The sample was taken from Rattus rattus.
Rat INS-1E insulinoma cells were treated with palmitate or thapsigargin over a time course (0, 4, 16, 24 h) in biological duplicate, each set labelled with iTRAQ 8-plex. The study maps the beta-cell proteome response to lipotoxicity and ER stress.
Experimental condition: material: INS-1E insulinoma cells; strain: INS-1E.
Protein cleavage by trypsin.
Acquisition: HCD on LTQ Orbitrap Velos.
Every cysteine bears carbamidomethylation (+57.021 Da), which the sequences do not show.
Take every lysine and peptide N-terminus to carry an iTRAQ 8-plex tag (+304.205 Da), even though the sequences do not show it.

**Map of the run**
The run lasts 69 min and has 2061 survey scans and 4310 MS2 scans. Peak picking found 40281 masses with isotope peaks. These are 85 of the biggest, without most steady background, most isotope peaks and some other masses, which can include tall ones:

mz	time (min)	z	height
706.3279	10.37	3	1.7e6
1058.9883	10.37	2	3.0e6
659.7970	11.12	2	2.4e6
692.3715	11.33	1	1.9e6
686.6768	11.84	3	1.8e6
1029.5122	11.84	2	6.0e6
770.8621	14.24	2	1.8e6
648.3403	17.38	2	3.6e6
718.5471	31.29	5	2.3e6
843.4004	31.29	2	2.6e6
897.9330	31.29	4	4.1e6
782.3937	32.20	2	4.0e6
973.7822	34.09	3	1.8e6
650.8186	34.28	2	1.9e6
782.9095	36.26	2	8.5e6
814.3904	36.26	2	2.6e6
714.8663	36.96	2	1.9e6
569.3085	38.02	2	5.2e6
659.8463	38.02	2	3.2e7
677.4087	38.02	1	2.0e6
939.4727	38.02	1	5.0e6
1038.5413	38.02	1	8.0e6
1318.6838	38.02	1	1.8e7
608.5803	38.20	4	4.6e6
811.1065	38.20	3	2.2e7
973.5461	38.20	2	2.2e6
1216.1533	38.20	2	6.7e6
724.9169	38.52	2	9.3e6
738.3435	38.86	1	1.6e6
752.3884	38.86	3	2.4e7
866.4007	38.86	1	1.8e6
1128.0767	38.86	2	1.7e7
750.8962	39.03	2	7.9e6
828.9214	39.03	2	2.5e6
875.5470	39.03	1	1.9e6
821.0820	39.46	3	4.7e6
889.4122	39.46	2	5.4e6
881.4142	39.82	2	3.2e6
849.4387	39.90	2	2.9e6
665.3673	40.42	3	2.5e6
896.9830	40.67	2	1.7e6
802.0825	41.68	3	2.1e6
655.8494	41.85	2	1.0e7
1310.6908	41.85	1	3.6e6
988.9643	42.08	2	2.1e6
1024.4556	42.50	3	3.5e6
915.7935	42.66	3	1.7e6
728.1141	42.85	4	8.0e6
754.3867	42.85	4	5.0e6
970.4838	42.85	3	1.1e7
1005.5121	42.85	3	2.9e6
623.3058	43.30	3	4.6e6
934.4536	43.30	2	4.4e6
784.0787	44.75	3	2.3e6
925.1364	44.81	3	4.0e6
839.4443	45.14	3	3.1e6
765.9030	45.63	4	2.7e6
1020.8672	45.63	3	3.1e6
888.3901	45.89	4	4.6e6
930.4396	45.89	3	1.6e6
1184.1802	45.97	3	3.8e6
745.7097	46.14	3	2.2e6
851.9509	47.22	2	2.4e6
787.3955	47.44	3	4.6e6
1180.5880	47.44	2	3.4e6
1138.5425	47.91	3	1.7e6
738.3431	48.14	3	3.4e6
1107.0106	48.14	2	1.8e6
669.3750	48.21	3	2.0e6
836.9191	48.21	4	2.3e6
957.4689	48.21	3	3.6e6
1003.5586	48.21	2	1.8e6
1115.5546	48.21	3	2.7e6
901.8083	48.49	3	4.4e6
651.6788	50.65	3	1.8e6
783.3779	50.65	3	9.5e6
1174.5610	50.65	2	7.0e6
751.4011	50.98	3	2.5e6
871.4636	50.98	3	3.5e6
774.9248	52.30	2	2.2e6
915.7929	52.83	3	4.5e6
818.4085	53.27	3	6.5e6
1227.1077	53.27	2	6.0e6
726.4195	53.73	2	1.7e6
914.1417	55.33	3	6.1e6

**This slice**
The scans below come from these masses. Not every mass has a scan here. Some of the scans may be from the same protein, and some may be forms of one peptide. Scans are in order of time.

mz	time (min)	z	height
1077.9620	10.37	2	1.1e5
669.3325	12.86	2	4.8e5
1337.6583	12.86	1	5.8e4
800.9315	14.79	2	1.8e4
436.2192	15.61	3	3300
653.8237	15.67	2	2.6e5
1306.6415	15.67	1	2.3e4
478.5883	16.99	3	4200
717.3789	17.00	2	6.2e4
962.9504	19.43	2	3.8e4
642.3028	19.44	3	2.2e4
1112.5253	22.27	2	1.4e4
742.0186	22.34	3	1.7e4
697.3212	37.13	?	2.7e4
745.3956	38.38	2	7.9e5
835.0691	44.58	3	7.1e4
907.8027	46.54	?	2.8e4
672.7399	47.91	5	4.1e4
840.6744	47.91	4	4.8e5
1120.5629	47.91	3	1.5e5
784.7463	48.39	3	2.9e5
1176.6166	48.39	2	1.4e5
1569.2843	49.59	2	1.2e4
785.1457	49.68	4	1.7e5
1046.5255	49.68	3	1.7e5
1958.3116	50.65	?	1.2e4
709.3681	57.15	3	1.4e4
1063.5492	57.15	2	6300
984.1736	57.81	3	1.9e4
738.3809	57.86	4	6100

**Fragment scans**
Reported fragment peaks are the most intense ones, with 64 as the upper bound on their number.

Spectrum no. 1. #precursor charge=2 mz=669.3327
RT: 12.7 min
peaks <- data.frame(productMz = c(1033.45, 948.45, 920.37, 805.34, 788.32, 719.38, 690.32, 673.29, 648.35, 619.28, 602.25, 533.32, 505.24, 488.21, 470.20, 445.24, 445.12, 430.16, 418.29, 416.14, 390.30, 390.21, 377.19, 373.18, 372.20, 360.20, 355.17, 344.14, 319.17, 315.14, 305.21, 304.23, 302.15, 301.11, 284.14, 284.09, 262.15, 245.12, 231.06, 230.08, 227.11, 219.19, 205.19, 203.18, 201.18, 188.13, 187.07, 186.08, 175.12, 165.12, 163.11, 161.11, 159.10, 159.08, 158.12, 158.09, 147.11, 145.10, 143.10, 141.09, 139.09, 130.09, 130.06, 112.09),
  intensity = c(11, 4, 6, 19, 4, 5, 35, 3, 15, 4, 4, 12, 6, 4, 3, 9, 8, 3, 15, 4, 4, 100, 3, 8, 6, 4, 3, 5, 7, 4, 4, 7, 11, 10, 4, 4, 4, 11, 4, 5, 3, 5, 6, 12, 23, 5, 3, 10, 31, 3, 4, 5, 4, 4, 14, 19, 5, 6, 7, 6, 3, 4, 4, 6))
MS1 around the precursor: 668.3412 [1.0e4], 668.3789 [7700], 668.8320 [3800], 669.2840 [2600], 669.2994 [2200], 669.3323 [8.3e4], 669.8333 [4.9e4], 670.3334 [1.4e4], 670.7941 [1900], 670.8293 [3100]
Annotated peaks: {"390.21": "y4", "690.32": "y7", "175.12": "y1", "805.34": "y8", "158.09": "y1-NH3", "648.35": "b3", "418.29": "b1", "533.32": "b2", "245.12": "y2-NH3", "302.15": "y3-NH3", "301.11": "int(DAN)", "373.18": "y4-NH3", "319.17": "y3", "505.24": "y5", "920.37": "y9", "372.20": "y4-H2O", "112.09": "immonium R-NH3", "230.08": "int(ND)", "719.38": "b4", "416.14": "int(DDAN)", "305.21": "intact tag", "788.32": "y8-NH3", "619.28": "y6", "948.45": "b6", "602.25": "y6-NH3", "390.30": "a1", "262.15": "y2", "488.21": "y5-NH3", "231.06": "int(DD)", "159.08": "int(DA-CO)", "187.07": "int(DA)", "673.29": "y7-NH3"}
Matches: {"LDDANDAGSR": 0.99}
From: DNA topoisomerase 2 (Top2a, A0A8I6ADA9, Rattus norvegicus)

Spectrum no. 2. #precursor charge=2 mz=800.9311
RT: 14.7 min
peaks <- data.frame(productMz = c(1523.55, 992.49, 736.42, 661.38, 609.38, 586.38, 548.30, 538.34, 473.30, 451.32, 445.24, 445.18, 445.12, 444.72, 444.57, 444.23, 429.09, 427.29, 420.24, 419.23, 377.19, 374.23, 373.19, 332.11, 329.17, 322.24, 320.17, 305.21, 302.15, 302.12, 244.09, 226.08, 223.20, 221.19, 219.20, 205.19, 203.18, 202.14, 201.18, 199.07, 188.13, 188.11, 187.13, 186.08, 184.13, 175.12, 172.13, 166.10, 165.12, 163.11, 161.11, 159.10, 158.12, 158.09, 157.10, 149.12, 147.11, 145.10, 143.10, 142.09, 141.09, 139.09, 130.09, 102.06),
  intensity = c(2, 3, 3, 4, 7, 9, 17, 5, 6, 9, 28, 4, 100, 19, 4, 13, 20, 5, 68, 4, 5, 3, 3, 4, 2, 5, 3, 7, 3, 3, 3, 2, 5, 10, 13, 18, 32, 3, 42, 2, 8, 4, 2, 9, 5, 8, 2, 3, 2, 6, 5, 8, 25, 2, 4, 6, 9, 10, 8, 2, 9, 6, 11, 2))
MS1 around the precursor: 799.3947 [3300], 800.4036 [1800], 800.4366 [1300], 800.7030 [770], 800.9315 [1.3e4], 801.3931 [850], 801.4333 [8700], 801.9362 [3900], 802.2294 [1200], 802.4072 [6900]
Annotated peaks: {"420.24": "b1", "548.30": "b2", "451.32": "y1", "305.21": "intact tag", "609.38": "y3", "538.34": "y2", "661.38": "b3", "992.49": "b6", "102.06": "immonium E"}
Matches: {"DQLSEDASK": 0.90}
From: Secretogranin-2 (Scg2, P10362, Rattus norvegicus)

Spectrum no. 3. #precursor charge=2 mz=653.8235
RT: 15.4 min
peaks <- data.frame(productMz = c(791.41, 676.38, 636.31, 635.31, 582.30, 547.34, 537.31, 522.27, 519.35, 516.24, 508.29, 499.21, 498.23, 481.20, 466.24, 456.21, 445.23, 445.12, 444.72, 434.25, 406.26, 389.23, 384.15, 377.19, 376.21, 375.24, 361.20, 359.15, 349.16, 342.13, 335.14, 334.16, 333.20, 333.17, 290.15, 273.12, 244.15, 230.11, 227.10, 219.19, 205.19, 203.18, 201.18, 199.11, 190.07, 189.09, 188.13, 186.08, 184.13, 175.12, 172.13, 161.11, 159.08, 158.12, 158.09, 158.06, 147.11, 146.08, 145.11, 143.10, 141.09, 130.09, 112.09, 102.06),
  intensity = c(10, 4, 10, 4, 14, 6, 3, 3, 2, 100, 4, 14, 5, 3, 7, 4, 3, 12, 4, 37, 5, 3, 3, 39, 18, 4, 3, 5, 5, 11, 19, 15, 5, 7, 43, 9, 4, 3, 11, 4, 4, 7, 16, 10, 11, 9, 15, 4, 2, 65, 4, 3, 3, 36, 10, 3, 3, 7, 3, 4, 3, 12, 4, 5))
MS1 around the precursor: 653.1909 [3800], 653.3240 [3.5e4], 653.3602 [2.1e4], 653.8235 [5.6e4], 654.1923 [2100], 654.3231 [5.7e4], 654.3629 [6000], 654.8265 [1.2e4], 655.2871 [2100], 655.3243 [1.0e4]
Annotated peaks: {"516.24": "y4", "175.12": "y1", "290.15": "y2", "434.25": "b1", "499.21": "y4-NH3", "342.13": "int(EDP)", "227.10": "int(PE)", "791.41": "b4", "199.11": "int(PE-CO)", "158.09": "y1-NH3", "273.12": "y2-NH3", "547.34": "b2", "498.23": "y4-H2O", "102.06": "immonium E", "406.26": "a1", "676.38": "b3", "112.09": "immonium R-NH3", "519.35": "a2"}
Matches: {"EIEDPEDR": 0.99}
From: Calnexin (Canx, P35565, Rattus norvegicus)

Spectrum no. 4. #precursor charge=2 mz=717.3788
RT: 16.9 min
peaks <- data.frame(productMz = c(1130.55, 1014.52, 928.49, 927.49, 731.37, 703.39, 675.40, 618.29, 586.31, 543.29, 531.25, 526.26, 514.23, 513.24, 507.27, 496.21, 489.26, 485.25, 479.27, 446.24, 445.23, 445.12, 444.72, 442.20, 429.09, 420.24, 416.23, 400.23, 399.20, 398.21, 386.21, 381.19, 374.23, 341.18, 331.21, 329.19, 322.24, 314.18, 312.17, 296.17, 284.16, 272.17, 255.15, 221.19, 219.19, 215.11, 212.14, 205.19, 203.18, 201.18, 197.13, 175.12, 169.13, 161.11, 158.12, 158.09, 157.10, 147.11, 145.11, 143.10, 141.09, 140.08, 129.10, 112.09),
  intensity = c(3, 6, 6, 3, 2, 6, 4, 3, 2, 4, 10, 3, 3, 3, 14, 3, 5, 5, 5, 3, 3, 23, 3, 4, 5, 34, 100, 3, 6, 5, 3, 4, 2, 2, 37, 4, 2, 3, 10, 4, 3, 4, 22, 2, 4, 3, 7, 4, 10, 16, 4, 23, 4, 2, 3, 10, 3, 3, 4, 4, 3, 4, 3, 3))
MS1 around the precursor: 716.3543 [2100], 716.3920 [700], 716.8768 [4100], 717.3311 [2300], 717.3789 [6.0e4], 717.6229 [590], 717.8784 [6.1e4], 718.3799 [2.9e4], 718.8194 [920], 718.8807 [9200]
Annotated peaks: {"416.23": "y4", "420.24": "b1", "175.12": "y1", "255.15": "y2-NH3", "507.27": "b2", "158.09": "y1-NH3", "531.25": "y5", "312.17": "y3-NH3", "399.20": "y4-NH3", "1014.52": "y10", "703.39": "b4", "489.26": "b2-H2O", "479.27": "a2", "398.21": "y4-H2O", "272.17": "y2", "329.19": "y3", "169.13": "int(PV-CO)", "675.40": "a4", "197.13": "int(PV)", "514.23": "y5-NH3", "112.09": "immonium R-NH3", "927.49": "y9", "513.24": "y5-H2O", "618.29": "y6", "284.16": "int(SPV)", "731.37": "y7", "586.31": "b3-H2O"}
Matches: {"DSPVLSN(deam)SGPR": 0.99}
From: Endoplasmic reticulum transmembrane helix translocase (Atp13a1, A6KAB6, Rattus norvegicus)

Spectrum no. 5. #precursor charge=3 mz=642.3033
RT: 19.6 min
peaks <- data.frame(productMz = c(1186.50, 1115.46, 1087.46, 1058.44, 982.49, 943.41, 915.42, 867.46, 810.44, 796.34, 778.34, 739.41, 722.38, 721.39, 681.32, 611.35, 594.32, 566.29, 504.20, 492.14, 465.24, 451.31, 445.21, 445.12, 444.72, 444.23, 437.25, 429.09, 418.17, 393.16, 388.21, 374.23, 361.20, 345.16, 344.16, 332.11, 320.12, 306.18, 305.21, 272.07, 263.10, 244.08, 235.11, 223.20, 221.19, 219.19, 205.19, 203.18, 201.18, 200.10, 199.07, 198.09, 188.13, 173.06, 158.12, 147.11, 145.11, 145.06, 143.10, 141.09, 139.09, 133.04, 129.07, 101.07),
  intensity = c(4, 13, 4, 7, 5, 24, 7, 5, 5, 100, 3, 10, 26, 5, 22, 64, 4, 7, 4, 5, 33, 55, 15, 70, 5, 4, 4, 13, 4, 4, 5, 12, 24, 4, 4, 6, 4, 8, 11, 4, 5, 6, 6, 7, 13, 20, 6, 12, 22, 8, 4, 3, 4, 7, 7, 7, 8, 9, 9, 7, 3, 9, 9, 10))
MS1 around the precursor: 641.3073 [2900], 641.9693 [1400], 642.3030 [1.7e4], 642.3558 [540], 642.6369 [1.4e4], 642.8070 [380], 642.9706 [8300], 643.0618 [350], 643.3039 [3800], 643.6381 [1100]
Annotated peaks: {"796.34": "b4", "611.35": "y2", "451.31": "y1", "465.24": "b1", "722.38": "y3-NH3", "943.41": "b5", "681.32": "b3", "1115.46": "b7", "305.21": "intact tag", "739.41": "y3", "101.07": "immonium Q", "129.07": "int(GA)", "133.04": "immonium C(cam)", "145.06": "int(N(deam)G-CO)", "306.18": "y2²⁺", "200.10": "int(AQ)", "566.29": "b2", "915.42": "a5", "1058.44": "b6", "173.06": "int(N(deam)G)", "332.11": "int(TDD)", "235.11": "int(DF-CO)", "721.39": "y3-H2O", "982.49": "y6", "263.10": "int(DF)", "810.44": "y4", "867.46": "y5", "1186.50": "b8", "437.25": "a1", "1087.46": "a7", "594.32": "y2-NH3", "320.12": "int(FN(deam)G)", "778.34": "b4-H2O"}
Matches: {"CTDDFN(deam)GAQCK": 0.99}
From: 26S proteasome regulatory subunit 6A (Psmc3, Q63569, Rattus norvegicus)

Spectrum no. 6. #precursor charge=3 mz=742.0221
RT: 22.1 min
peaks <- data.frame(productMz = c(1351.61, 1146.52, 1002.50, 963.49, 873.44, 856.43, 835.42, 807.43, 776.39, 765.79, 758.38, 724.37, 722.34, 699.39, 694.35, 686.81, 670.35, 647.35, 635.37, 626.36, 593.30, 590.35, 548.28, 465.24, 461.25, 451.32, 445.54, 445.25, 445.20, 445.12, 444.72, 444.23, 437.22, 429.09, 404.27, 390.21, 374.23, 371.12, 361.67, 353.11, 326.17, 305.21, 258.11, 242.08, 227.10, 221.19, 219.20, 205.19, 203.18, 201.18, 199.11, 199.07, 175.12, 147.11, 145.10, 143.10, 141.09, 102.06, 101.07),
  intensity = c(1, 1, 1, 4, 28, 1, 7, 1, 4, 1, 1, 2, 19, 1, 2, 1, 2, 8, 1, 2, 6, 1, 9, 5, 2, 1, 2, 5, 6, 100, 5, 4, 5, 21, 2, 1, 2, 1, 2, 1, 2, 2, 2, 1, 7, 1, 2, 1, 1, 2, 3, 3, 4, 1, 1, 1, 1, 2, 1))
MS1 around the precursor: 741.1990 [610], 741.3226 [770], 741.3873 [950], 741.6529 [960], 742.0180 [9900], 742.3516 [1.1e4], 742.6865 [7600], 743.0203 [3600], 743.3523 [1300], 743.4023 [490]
Annotated peaks: {"873.44": "y8", "722.34": "b3", "548.28": "y5", "647.35": "y6", "835.42": "b4", "593.30": "b2", "465.24": "b1", "437.22": "y8²⁺", "175.12": "y1", "776.39": "y7", "963.49": "b5", "326.17": "int(PEV)", "694.35": "a3", "102.06": "immonium E", "461.25": "y4", "305.21": "intact tag", "390.21": "y3", "807.43": "a4", "686.81": "y13-NH3²⁺", "1146.52": "y11", "101.07": "immonium Q", "1351.61": "b9", "758.38": "y7-H2O"}
Matches: {"CQEIQN(deam)GSEPEVSASQR": 0.95}
From: Protein SGT1 homolog (Sugt1, B0BN85, Rattus norvegicus)

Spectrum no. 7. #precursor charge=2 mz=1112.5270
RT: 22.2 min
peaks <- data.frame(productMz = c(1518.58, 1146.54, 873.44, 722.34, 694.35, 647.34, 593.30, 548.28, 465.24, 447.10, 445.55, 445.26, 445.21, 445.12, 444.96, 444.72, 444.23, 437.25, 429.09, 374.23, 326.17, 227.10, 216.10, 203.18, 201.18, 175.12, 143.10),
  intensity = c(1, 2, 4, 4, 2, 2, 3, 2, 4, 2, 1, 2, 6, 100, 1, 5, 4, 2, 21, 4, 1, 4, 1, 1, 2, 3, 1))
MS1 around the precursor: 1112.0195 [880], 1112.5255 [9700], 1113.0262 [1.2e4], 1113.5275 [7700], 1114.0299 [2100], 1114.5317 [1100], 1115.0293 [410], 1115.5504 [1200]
The same neutral mass as scan 6, at another charge and at about the same time. The peaks in common include scan 6's b1, b2, b3, y1, y5, y6, y8 and y11.
Annotated peaks: {"722.34": "b3", "873.44": "y8", "465.24": "b1", "593.30": "b2", "175.12": "y1", "694.35": "a3", "1146.54": "y11", "548.28": "y5", "647.34": "y6", "437.25": "a1"}
Matches: {"CQEIQN(deam)GSEPEVSASQR": 0.85, "something else": 0.15}
From: Protein SGT1 homolog (Sugt1, B0BN85, Rattus norvegicus)

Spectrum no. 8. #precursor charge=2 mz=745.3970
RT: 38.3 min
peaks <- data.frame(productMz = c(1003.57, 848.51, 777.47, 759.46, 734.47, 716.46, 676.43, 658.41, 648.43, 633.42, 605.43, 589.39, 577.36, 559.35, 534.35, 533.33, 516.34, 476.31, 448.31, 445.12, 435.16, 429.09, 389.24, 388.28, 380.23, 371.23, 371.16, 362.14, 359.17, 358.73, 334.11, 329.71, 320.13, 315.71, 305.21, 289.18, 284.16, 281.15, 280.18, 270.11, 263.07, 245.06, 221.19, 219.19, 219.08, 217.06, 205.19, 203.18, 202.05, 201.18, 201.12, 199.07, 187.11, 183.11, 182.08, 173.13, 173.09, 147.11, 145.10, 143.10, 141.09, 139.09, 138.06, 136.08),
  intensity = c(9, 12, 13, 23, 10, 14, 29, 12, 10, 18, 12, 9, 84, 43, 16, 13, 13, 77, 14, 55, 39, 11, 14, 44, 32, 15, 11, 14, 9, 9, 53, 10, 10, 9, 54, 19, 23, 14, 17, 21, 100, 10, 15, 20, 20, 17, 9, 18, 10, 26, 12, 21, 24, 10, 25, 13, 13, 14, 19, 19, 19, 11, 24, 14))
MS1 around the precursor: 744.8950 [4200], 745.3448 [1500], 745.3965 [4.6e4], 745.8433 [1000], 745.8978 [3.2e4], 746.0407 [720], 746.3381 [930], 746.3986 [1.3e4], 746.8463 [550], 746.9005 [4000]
Annotated peaks: none
Matches: not identified

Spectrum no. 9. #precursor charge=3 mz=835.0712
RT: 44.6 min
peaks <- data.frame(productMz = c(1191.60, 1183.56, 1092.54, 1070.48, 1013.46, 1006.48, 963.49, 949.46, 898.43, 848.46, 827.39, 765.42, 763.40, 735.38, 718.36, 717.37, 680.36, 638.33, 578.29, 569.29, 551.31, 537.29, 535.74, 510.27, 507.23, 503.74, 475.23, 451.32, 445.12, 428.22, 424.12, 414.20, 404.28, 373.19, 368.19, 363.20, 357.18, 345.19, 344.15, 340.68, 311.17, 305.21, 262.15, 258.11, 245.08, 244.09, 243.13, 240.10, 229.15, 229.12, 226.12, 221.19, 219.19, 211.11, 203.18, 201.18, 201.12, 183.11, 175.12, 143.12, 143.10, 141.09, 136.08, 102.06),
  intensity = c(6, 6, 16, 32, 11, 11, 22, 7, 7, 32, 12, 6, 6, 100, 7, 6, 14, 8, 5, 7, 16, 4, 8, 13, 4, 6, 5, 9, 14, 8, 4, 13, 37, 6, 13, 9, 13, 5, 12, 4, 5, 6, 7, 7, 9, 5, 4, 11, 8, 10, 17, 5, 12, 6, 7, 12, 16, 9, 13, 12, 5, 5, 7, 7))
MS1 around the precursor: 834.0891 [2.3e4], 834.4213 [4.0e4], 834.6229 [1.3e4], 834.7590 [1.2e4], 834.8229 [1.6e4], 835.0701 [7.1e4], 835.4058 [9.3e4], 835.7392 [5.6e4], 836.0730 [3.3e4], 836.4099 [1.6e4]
Annotated peaks: {"735.38": "y6", "404.28": "b1", "848.46": "y7", "1070.48": "b7", "963.49": "y8", "226.12": "int(PQ)", "201.12": "int(EV-CO)", "1092.54": "y9", "551.31": "b2", "680.36": "b3", "368.19": "y6²⁺", "175.12": "y1", "357.18": "int(ADGI)", "510.27": "y4", "827.39": "b4", "344.15": "int(VED)", "1006.48": "b7-CH4SO", "1013.46": "b6", "229.12": "int(EV)", "245.08": "int(ED)", "363.20": "y3", "638.33": "y5", "262.15": "y2", "102.06": "immonium E", "949.46": "b6-CH4SO", "718.36": "y6-NH3", "898.43": "b5", "211.11": "int(EV-H2O)", "305.21": "intact tag", "1183.56": "b8", "1191.60": "y10", "373.19": "int(PQF)", "763.40": "b4-CH4SO", "717.37": "y12²⁺", "345.19": "y3-H2O", "244.09": "int(ADG)", "243.13": "int(IE)", "424.12": "int(M(ox)EM(ox))"}
Matches: {"VM(ox)EM(ox)ADGIEVEDLPQFTSR": 0.99}
From: CDKN2AIP N-terminal-like protein (Cdkn2aipnl, Q5RK03, Rattus norvegicus)

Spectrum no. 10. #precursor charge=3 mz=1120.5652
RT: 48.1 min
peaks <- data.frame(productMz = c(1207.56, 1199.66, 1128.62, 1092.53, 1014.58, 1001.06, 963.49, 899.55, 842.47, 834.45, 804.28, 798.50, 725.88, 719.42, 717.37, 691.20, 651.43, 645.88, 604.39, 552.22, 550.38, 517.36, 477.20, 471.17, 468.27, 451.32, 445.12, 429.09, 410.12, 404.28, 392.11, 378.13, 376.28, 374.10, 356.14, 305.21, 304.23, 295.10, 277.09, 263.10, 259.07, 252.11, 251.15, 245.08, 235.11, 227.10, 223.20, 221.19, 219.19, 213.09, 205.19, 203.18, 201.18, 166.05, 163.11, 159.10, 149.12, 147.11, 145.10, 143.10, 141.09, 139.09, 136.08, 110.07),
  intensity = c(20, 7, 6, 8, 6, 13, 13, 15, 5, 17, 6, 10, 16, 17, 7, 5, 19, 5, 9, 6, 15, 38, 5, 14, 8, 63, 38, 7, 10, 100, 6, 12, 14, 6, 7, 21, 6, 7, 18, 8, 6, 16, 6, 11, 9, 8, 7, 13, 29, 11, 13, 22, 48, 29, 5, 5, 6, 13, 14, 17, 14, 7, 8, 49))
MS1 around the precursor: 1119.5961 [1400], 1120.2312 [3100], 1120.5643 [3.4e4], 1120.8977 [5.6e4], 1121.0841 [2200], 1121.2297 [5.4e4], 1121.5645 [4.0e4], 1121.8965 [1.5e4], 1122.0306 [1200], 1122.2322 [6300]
Annotated peaks: {"404.28": "b1", "451.32": "y1", "110.07": "immonium H", "517.36": "b2", "305.21": "intact tag", "1207.56": "b8", "651.43": "y3", "834.45": "b5", "719.42": "b4", "252.11": "int(HN)", "725.88": "y10²⁺", "899.55": "y5", "550.38": "y2", "376.28": "a1", "963.49": "b6", "378.13": "int(DFD)", "245.08": "int(DE)", "798.50": "y4", "604.39": "b3", "235.11": "int(DF-CO)", "263.10": "int(DF)", "1092.53": "b7", "717.37": "y10-NH3²⁺", "1199.66": "y8", "1128.62": "y7", "1014.58": "y6", "251.15": "int(IH)", "477.20": "int(DVDF)"}
Matches: {"VLSDDEEDVDFDIIHNANDTFTVK": 0.99}
From: Filamin B (Flnb, A0A0G2JXT8, Rattus norvegicus)

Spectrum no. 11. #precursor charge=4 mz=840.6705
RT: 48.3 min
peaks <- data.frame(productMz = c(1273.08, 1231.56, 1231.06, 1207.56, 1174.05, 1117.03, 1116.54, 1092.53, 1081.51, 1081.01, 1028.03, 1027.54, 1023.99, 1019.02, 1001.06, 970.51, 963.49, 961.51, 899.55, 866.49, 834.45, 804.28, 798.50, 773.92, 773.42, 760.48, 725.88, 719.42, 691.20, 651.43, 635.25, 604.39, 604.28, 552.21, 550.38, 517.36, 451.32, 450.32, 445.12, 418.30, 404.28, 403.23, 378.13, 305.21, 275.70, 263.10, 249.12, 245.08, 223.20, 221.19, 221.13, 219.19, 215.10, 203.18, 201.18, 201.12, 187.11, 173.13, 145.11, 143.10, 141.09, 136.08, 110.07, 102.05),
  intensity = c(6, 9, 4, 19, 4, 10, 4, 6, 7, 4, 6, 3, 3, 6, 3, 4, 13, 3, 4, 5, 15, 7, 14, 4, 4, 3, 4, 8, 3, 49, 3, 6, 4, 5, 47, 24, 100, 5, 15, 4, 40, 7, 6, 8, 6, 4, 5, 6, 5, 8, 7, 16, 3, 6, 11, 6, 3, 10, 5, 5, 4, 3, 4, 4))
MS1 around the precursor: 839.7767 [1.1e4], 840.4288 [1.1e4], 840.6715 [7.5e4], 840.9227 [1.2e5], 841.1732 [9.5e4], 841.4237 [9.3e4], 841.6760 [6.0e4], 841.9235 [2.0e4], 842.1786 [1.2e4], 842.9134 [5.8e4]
The same neutral mass as scan 10, in a different charge state and at about the same time. Recurring here: scan 10's b7, b8, y1, y2, y3, y4, y5 and y10²⁺.
Annotated peaks: {"451.32": "y1", "651.43": "y3", "550.38": "y2", "404.28": "b1", "517.36": "b2", "1207.56": "b8", "834.45": "b5", "798.50": "y4", "963.49": "b6", "173.13": "int(LS-CO)", "1117.03": "b17²⁺ M+1", "1231.56": "b19²⁺ M+1", "719.42": "b4", "305.21": "intact tag", "221.13": "int(TF-CO)", "1081.51": "b16²⁺ M+1", "1092.53": "b7", "245.08": "int(DE)", "275.70": "y2²⁺", "1273.08": "b20-NH3²⁺", "604.39": "b3", "378.13": "int(DFD)", "201.12": "int(LS)", "249.12": "int(TF)", "102.05": "immonium E", "1081.01": "b16²⁺", "773.92": "y11-H2O²⁺ M+1", "1116.54": "b17²⁺", "263.10": "int(DF)", "110.07": "immonium H", "899.55": "y5", "1231.06": "b19²⁺", "773.42": "y11-H2O²⁺", "725.88": "y10²⁺", "215.10": "int(DV)", "187.11": "int(DV-CO)", "1023.99": "b15²⁺"}
Matches: {"VLSDDEEDVDFDIIHNANDTFTVK": 0.99}
From: Filamin B (Flnb, A0A0G2JXT8, Rattus norvegicus)

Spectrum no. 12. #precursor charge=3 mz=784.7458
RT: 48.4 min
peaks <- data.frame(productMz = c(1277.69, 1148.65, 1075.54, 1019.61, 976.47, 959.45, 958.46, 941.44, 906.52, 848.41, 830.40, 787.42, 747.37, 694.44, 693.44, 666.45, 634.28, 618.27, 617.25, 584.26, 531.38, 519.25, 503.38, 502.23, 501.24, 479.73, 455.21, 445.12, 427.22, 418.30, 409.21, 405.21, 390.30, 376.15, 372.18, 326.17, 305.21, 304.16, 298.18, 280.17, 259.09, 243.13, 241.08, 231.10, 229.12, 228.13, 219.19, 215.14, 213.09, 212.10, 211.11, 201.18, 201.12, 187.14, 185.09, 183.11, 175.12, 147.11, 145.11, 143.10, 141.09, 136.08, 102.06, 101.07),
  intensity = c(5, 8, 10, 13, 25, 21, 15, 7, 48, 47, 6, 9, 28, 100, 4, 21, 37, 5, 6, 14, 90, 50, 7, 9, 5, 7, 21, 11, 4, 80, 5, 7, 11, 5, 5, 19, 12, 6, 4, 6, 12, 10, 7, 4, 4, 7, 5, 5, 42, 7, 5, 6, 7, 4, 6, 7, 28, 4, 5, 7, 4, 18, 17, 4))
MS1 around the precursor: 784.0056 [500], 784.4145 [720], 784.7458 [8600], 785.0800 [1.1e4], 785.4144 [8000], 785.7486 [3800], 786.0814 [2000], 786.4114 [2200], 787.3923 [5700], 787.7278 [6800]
Annotated peaks: {"694.44": "b3", "531.38": "b2", "418.30": "b1", "519.25": "y4", "906.52": "b5", "848.41": "y7", "213.09": "int(PD)", "634.28": "y5", "175.12": "y1", "747.37": "y6", "976.47": "y8", "959.45": "y8-NH3", "666.45": "a3", "455.21": "int(PDLE)", "326.17": "int(PDL)", "136.08": "immonium Y", "102.06": "immonium E", "958.46": "y8-H2O", "584.26": "int(PDLEE)", "1019.61": "b6", "259.09": "int(EE)", "305.21": "intact tag", "390.30": "a1", "243.13": "int(LE)", "1075.54": "y9", "502.23": "y4-NH3", "1148.65": "b7", "241.08": "int(EE-H2O)", "201.12": "int(DL-CO)", "405.21": "y3", "228.13": "int(VQ)", "503.38": "a2", "479.73": "y8-H2O²⁺", "304.16": "y2", "617.25": "y5-NH3", "185.09": "int(PD-CO)", "830.40": "y7-H2O", "376.15": "int(YPD)", "501.24": "y4-H2O", "372.18": "int(LEE)", "215.14": "int(TL)", "1277.69": "b8", "229.12": "int(DL)", "101.07": "immonium Q", "231.10": "int(TE)", "187.14": "int(TL-CO)"}
Matches: {"ILYPDLEEVQTLDNTER": 0.99}
From: Deoxyuridine 5'-triphosphate nucleotidohydrolase (Dut, P70583, Rattus norvegicus)

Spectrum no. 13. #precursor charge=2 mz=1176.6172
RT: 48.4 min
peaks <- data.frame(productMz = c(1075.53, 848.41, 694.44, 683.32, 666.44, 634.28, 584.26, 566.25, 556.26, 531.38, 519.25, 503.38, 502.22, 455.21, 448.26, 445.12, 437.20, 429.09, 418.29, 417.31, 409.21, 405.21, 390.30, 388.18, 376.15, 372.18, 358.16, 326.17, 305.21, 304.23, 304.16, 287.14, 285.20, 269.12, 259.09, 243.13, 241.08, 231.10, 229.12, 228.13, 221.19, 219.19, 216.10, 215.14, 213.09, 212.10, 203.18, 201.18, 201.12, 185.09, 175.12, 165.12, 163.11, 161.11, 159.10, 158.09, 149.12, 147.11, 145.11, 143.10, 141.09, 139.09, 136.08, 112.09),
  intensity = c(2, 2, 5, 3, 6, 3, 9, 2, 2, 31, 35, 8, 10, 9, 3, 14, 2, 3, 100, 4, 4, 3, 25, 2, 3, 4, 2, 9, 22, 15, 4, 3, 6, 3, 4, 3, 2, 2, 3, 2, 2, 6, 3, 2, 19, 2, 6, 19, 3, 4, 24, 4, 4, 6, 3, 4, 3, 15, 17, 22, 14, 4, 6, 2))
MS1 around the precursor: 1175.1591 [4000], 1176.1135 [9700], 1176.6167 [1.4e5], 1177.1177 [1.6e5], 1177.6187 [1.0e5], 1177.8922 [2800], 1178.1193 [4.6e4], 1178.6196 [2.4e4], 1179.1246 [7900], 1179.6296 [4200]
The same neutral mass as scan 12, at another charge and at about the same time. Shared peaks include scan 12's b3, y1, y2, y3, y4, y5, y7 and y9.
Annotated peaks: {"418.29": "b1", "519.25": "y4", "531.38": "b2", "390.30": "a1", "175.12": "y1", "305.21": "intact tag", "213.09": "int(PD)", "502.22": "y4-NH3", "584.26": "int(PDLEE)", "326.17": "int(PDL)", "455.21": "int(PDLE)", "503.38": "a2", "136.08": "immonium Y", "666.44": "a3", "694.44": "b3", "372.18": "int(LEE)", "158.09": "y1-NH3", "259.09": "int(EE)", "304.16": "y2", "185.09": "int(PD-CO)", "243.13": "int(LE)", "229.12": "int(DL)", "201.12": "int(DL-CO)", "683.32": "int(PDLEEV)", "405.21": "y3", "216.10": "int(NT)", "634.28": "y5", "376.15": "int(YPD)", "287.14": "y2-NH3", "112.09": "immonium R-NH3", "358.16": "int(DLE)", "848.41": "y7", "215.14": "int(TL)", "228.13": "int(VQ)", "231.10": "int(TE)", "1075.53": "y9", "241.08": "int(EE-H2O)", "388.18": "y3-NH3"}
Matches: {"ILYPDLEEVQTLDNTER": 0.99}
From: Deoxyuridine 5'-triphosphate nucleotidohydrolase (Dut, P70583, Rattus norvegicus)

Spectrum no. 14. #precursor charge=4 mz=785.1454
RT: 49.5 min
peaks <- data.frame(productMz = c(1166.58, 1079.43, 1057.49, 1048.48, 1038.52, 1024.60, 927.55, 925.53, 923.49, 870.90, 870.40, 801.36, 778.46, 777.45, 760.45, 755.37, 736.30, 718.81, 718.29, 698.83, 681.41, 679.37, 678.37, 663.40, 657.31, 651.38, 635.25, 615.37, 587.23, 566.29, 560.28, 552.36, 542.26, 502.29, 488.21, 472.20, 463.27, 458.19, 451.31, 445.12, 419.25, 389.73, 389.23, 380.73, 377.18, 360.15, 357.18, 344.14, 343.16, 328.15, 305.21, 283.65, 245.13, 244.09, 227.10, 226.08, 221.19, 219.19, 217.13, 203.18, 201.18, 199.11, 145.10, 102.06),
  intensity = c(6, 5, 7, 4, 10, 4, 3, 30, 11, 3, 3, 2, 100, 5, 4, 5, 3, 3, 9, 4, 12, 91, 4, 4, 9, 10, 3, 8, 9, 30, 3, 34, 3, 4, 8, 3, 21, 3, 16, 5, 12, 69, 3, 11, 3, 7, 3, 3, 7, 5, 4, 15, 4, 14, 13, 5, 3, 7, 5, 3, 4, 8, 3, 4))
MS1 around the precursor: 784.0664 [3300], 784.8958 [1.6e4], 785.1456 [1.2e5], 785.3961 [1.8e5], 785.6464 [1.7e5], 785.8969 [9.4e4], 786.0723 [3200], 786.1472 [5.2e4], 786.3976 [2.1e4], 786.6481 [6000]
Annotated peaks: {"778.46": "y4", "679.37": "b3", "389.73": "y4²⁺", "552.36": "y2", "566.29": "b2", "925.53": "y5", "463.27": "y5²⁺", "451.31": "y1", "244.09": "int(DQ)", "227.10": "int(PE)", "681.41": "y3", "419.25": "b1", "380.73": "y4-H2O²⁺", "923.49": "b5", "651.38": "a3", "1038.52": "b6", "488.21": "int(PFDQ)", "199.11": "int(PE-CO)", "615.37": "b3-CH4SO", "360.15": "int(PFD)", "343.16": "int(DLN)", "1166.58": "b7", "217.13": "int(PF-CO)", "328.15": "int(PET)", "102.06": "immonium E", "760.45": "y4-H2O", "305.21": "intact tag", "663.40": "y3-H2O", "245.13": "int(PF)", "1024.60": "y6", "502.29": "b2-CH4SO", "357.18": "int(LNE)", "458.19": "int(DDLN)", "472.20": "int(DLNE)", "736.30": "int(PFDQM(ox)T)", "635.25": "int(PFDQM(ox))", "344.14": "int(IDD)"}
Matches: {"NM(ox)IPFDQM(ox)TIDDLNEVFPETK": 0.99}
From: ATP synthase peripheral stalk subunit d, mitochondrial (Atp5pd, P31399, Rattus norvegicus)

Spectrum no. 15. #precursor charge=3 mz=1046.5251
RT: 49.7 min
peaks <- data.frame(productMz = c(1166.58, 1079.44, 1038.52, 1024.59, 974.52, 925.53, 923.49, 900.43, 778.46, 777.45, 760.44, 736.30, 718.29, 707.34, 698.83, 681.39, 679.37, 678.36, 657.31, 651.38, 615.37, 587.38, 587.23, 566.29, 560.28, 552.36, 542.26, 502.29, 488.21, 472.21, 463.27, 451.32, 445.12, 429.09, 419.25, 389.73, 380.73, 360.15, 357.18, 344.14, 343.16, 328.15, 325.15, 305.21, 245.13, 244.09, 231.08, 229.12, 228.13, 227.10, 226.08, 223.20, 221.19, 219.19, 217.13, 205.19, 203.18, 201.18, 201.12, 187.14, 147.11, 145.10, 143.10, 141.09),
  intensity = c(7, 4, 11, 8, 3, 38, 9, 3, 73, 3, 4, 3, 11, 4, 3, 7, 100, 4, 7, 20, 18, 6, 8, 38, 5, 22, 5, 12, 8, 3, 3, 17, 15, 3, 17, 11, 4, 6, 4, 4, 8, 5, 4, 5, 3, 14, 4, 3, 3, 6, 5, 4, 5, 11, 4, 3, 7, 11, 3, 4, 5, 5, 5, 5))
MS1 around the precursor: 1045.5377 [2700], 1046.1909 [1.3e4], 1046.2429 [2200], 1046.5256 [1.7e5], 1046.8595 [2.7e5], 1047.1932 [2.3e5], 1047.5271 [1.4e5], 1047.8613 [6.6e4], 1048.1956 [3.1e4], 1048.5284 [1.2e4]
Same neutral mass as scan 14, at another charge and at about the same time. Recurring here: that scan's b7, y1, y2, y4, y4²⁺, y5, y5²⁺ and y6.
Annotated peaks: {"679.37": "b3", "778.46": "y4", "566.29": "b2", "925.53": "y5", "552.36": "y2", "651.38": "a3", "615.37": "b3-CH4SO", "451.32": "y1", "419.25": "b1", "244.09": "int(DQ)", "502.29": "b2-CH4SO", "389.73": "y4²⁺", "1038.52": "b6", "923.49": "b5", "488.21": "int(PFDQ)", "1024.59": "y6", "343.16": "int(DLN)", "1166.58": "b7", "227.10": "int(PE)", "360.15": "int(PFD)", "328.15": "int(PET)", "305.21": "intact tag", "380.73": "y4-H2O²⁺", "217.13": "int(PF-CO)", "344.14": "int(IDD)", "760.44": "y4-H2O", "357.18": "int(LNE)", "974.52": "b6-CH4SO", "201.12": "int(ID-CO)", "229.12": "int(ID)", "463.27": "y5²⁺", "245.13": "int(PF)", "736.30": "int(PFDQM(ox)T)", "228.13": "int(LN)", "472.21": "int(DLNE)"}
Matches: {"NM(ox)IPFDQM(ox)TIDDLNEVFPETK": 0.99}
From: ATP synthase peripheral stalk subunit d, mitochondrial (Atp5pd, P31399, Rattus norvegicus)

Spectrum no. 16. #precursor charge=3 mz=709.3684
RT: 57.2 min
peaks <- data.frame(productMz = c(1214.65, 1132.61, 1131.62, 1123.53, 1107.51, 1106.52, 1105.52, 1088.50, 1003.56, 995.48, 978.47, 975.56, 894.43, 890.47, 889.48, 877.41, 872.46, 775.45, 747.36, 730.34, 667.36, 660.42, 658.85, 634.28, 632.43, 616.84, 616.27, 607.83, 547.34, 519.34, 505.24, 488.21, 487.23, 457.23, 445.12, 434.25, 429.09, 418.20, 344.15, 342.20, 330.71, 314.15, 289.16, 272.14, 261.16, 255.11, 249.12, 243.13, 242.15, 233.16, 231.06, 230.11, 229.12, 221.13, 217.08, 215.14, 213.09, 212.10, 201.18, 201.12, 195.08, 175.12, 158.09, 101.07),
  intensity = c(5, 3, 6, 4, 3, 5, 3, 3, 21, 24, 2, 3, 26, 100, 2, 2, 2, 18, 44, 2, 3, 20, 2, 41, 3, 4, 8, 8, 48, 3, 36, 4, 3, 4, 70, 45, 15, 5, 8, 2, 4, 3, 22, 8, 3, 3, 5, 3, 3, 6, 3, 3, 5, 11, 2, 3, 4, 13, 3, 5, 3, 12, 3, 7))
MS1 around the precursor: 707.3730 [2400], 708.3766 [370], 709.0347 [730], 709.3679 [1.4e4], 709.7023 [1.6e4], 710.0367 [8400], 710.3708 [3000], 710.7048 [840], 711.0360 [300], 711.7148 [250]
Annotated peaks: {"890.47": "b5", "547.34": "b2", "434.25": "b1", "747.36": "y6", "634.28": "y5", "505.24": "y4", "894.43": "y7", "995.48": "y8", "289.16": "y2", "1003.56": "b6", "660.42": "b3", "775.45": "b4", "212.10": "int(QT-H2O)", "175.12": "y1", "221.13": "int(TF-CO)", "344.15": "int(LDD)", "616.27": "y5-H2O", "272.14": "y2-NH3", "101.07": "immonium Q", "233.16": "int(FL-CO)", "1131.62": "b7", "201.12": "int(LD-CO)", "249.12": "int(TF)", "1214.65": "b8-H2O", "229.12": "int(LD)", "1106.52": "y9-NH3", "418.20": "y3", "1123.53": "y9", "488.21": "y4-NH3", "457.23": "int(LLDD)", "243.13": "int(LE)", "231.06": "int(DD)", "242.15": "int(LQ)", "632.43": "a3", "519.34": "a2", "1105.52": "y9-H2O", "158.09": "y1-NH3", "230.11": "int(QT)", "487.23": "y4-H2O", "1132.61": "b7 M+1", "1107.51": "y9-NH3 M+1", "975.56": "a6", "215.14": "int(LE-CO)", "261.16": "int(FL)", "730.34": "y6-NH3", "877.41": "y7-NH3", "872.46": "b5-H2O", "217.08": "int(ES)", "342.20": "int(LLD)"}
Matches: {"ELLDDLQTFLESENR": 0.99}
From: tRNA pseudouridine(55) synthase (Pus10, A0A0G2K0U8, Rattus norvegicus)

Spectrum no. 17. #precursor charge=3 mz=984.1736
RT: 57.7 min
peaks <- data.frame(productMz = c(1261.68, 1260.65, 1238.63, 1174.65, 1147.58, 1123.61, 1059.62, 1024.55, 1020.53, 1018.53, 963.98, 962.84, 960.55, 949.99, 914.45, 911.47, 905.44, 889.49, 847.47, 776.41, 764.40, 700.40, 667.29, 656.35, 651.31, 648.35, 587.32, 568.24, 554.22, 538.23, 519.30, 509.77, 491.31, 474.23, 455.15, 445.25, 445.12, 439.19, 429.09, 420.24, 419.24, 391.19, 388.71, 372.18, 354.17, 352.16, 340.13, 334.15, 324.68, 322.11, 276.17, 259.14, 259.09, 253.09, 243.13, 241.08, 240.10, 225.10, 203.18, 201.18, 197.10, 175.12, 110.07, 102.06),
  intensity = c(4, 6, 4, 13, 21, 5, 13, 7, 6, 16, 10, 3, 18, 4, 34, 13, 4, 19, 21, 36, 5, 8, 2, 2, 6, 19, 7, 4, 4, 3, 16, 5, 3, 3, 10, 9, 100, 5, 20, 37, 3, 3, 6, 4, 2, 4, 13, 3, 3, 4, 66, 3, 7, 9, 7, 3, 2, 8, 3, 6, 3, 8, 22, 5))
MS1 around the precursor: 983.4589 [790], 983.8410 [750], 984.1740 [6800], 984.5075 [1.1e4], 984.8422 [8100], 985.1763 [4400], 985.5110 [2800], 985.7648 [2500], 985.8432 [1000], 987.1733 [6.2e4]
Annotated peaks: {"276.17": "y2", "420.24": "b1", "776.41": "b4", "914.45": "b13²⁺", "110.07": "immonium H", "847.47": "y7-CH4SO", "1147.58": "b7", "648.35": "b3", "889.49": "b5", "960.55": "y8-CH4SO", "1018.53": "b6", "519.30": "b2", "1059.62": "y9-CH4SO", "1174.65": "y10-CH4SO", "340.13": "int(DSH)", "911.47": "y7", "455.15": "int(DSHD)", "963.98": "b14²⁺", "253.09": "int(HD)", "225.10": "int(SH)", "175.12": "y1", "700.40": "y6-CH4SO", "587.32": "y5-CH4SO", "1024.55": "y8", "259.09": "int(EE)", "243.13": "int(LE)", "1020.53": "b15²⁺", "1260.65": "b8", "651.31": "y5", "439.19": "int(SHDV)", "1123.61": "y9", "764.40": "y6", "102.06": "immonium E", "372.18": "int(LEE)", "905.44": "b13-H2O²⁺", "352.16": "int(HDV)", "322.11": "int(DSH-H2O)", "1238.63": "y10", "1261.68": "b8 M+1", "391.19": "y3", "962.84": "p-CH4SO³⁺", "259.14": "y2-NH3", "474.23": "y4-CH4SO", "197.10": "int(SH-CO)", "538.23": "y4", "491.31": "a2", "241.08": "int(EE-H2O)", "354.17": "int(LEE-H2O)"}
Matches: {"DVEQLEELIDSHDVIFLLM(ox)DTR": 0.99}
From: Ubiquitin-like modifier-activating enzyme ATG7 (Atg7, Q641Y5, Rattus norvegicus)

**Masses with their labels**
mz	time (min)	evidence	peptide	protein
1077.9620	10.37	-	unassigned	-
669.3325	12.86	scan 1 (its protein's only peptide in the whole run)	LDDANDAGSR	Top2a (rests on one peptide)
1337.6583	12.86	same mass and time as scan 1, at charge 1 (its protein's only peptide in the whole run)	LDDANDAGSR	Top2a (rests on one peptide)
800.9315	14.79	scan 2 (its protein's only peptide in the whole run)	DQLSEDASK	Scg2 (rests on one peptide)
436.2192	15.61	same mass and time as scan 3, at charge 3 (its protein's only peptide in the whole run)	EIEDPEDR	Canx (rests on one peptide)
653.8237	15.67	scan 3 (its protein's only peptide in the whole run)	EIEDPEDR	Canx (rests on one peptide)
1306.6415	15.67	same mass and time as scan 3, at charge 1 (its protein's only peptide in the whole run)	EIEDPEDR	Canx (rests on one peptide)
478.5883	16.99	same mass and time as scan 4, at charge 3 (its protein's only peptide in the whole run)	DSPVLSN(deam)SGPR	Atp13a1 (rests on one peptide)
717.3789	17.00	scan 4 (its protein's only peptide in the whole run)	DSPVLSN(deam)SGPR	Atp13a1 (rests on one peptide)
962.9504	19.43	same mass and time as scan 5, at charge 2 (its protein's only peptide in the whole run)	CTDDFN(deam)GAQCK	Psmc3 (rests on one peptide)
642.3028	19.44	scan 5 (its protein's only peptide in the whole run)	CTDDFN(deam)GAQCK	Psmc3 (rests on one peptide)
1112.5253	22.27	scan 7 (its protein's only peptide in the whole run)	CQEIQN(deam)GSEPEVSASQR	Sugt1 (rests on one peptide)
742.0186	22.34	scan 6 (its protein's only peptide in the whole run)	CQEIQN(deam)GSEPEVSASQR	Sugt1 (rests on one peptide)
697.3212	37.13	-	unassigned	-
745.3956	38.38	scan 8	unassigned	-
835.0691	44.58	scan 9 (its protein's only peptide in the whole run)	VM(ox)EM(ox)ADGIEVEDLPQFTSR	Cdkn2aipnl (rests on one peptide)
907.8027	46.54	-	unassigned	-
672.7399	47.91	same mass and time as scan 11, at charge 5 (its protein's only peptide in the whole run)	VLSDDEEDVDFDIIHNANDTFTVK	Flnb (rests on one peptide)
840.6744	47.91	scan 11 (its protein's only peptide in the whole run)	VLSDDEEDVDFDIIHNANDTFTVK	Flnb (rests on one peptide)
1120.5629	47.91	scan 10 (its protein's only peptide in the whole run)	VLSDDEEDVDFDIIHNANDTFTVK	Flnb (rests on one peptide)
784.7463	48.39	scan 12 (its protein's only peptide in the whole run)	ILYPDLEEVQTLDNTER	Dut (rests on one peptide)
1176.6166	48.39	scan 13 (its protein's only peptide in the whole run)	ILYPDLEEVQTLDNTER	Dut (rests on one peptide)
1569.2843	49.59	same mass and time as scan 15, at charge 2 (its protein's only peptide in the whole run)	NM(ox)IPFDQM(ox)TIDDLNEVFPETK	Atp5pd (rests on one peptide)
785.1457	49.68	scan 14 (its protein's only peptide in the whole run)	NM(ox)IPFDQM(ox)TIDDLNEVFPETK	Atp5pd (rests on one peptide)
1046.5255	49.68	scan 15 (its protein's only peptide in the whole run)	NM(ox)IPFDQM(ox)TIDDLNEVFPETK	Atp5pd (rests on one peptide)
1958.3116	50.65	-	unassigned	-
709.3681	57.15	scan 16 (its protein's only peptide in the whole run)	ELLDDLQTFLESENR	Pus10 (rests on one peptide)
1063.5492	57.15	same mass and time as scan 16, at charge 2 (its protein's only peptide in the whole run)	ELLDDLQTFLESENR	Pus10 (rests on one peptide)
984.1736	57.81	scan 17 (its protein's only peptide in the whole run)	DVEQLEELIDSHDVIFLLM(ox)DTR	Atg7 (rests on one peptide)
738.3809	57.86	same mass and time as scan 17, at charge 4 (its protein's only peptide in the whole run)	DVEQLEELIDSHDVIFLLM(ox)DTR	Atg7 (rests on one peptide)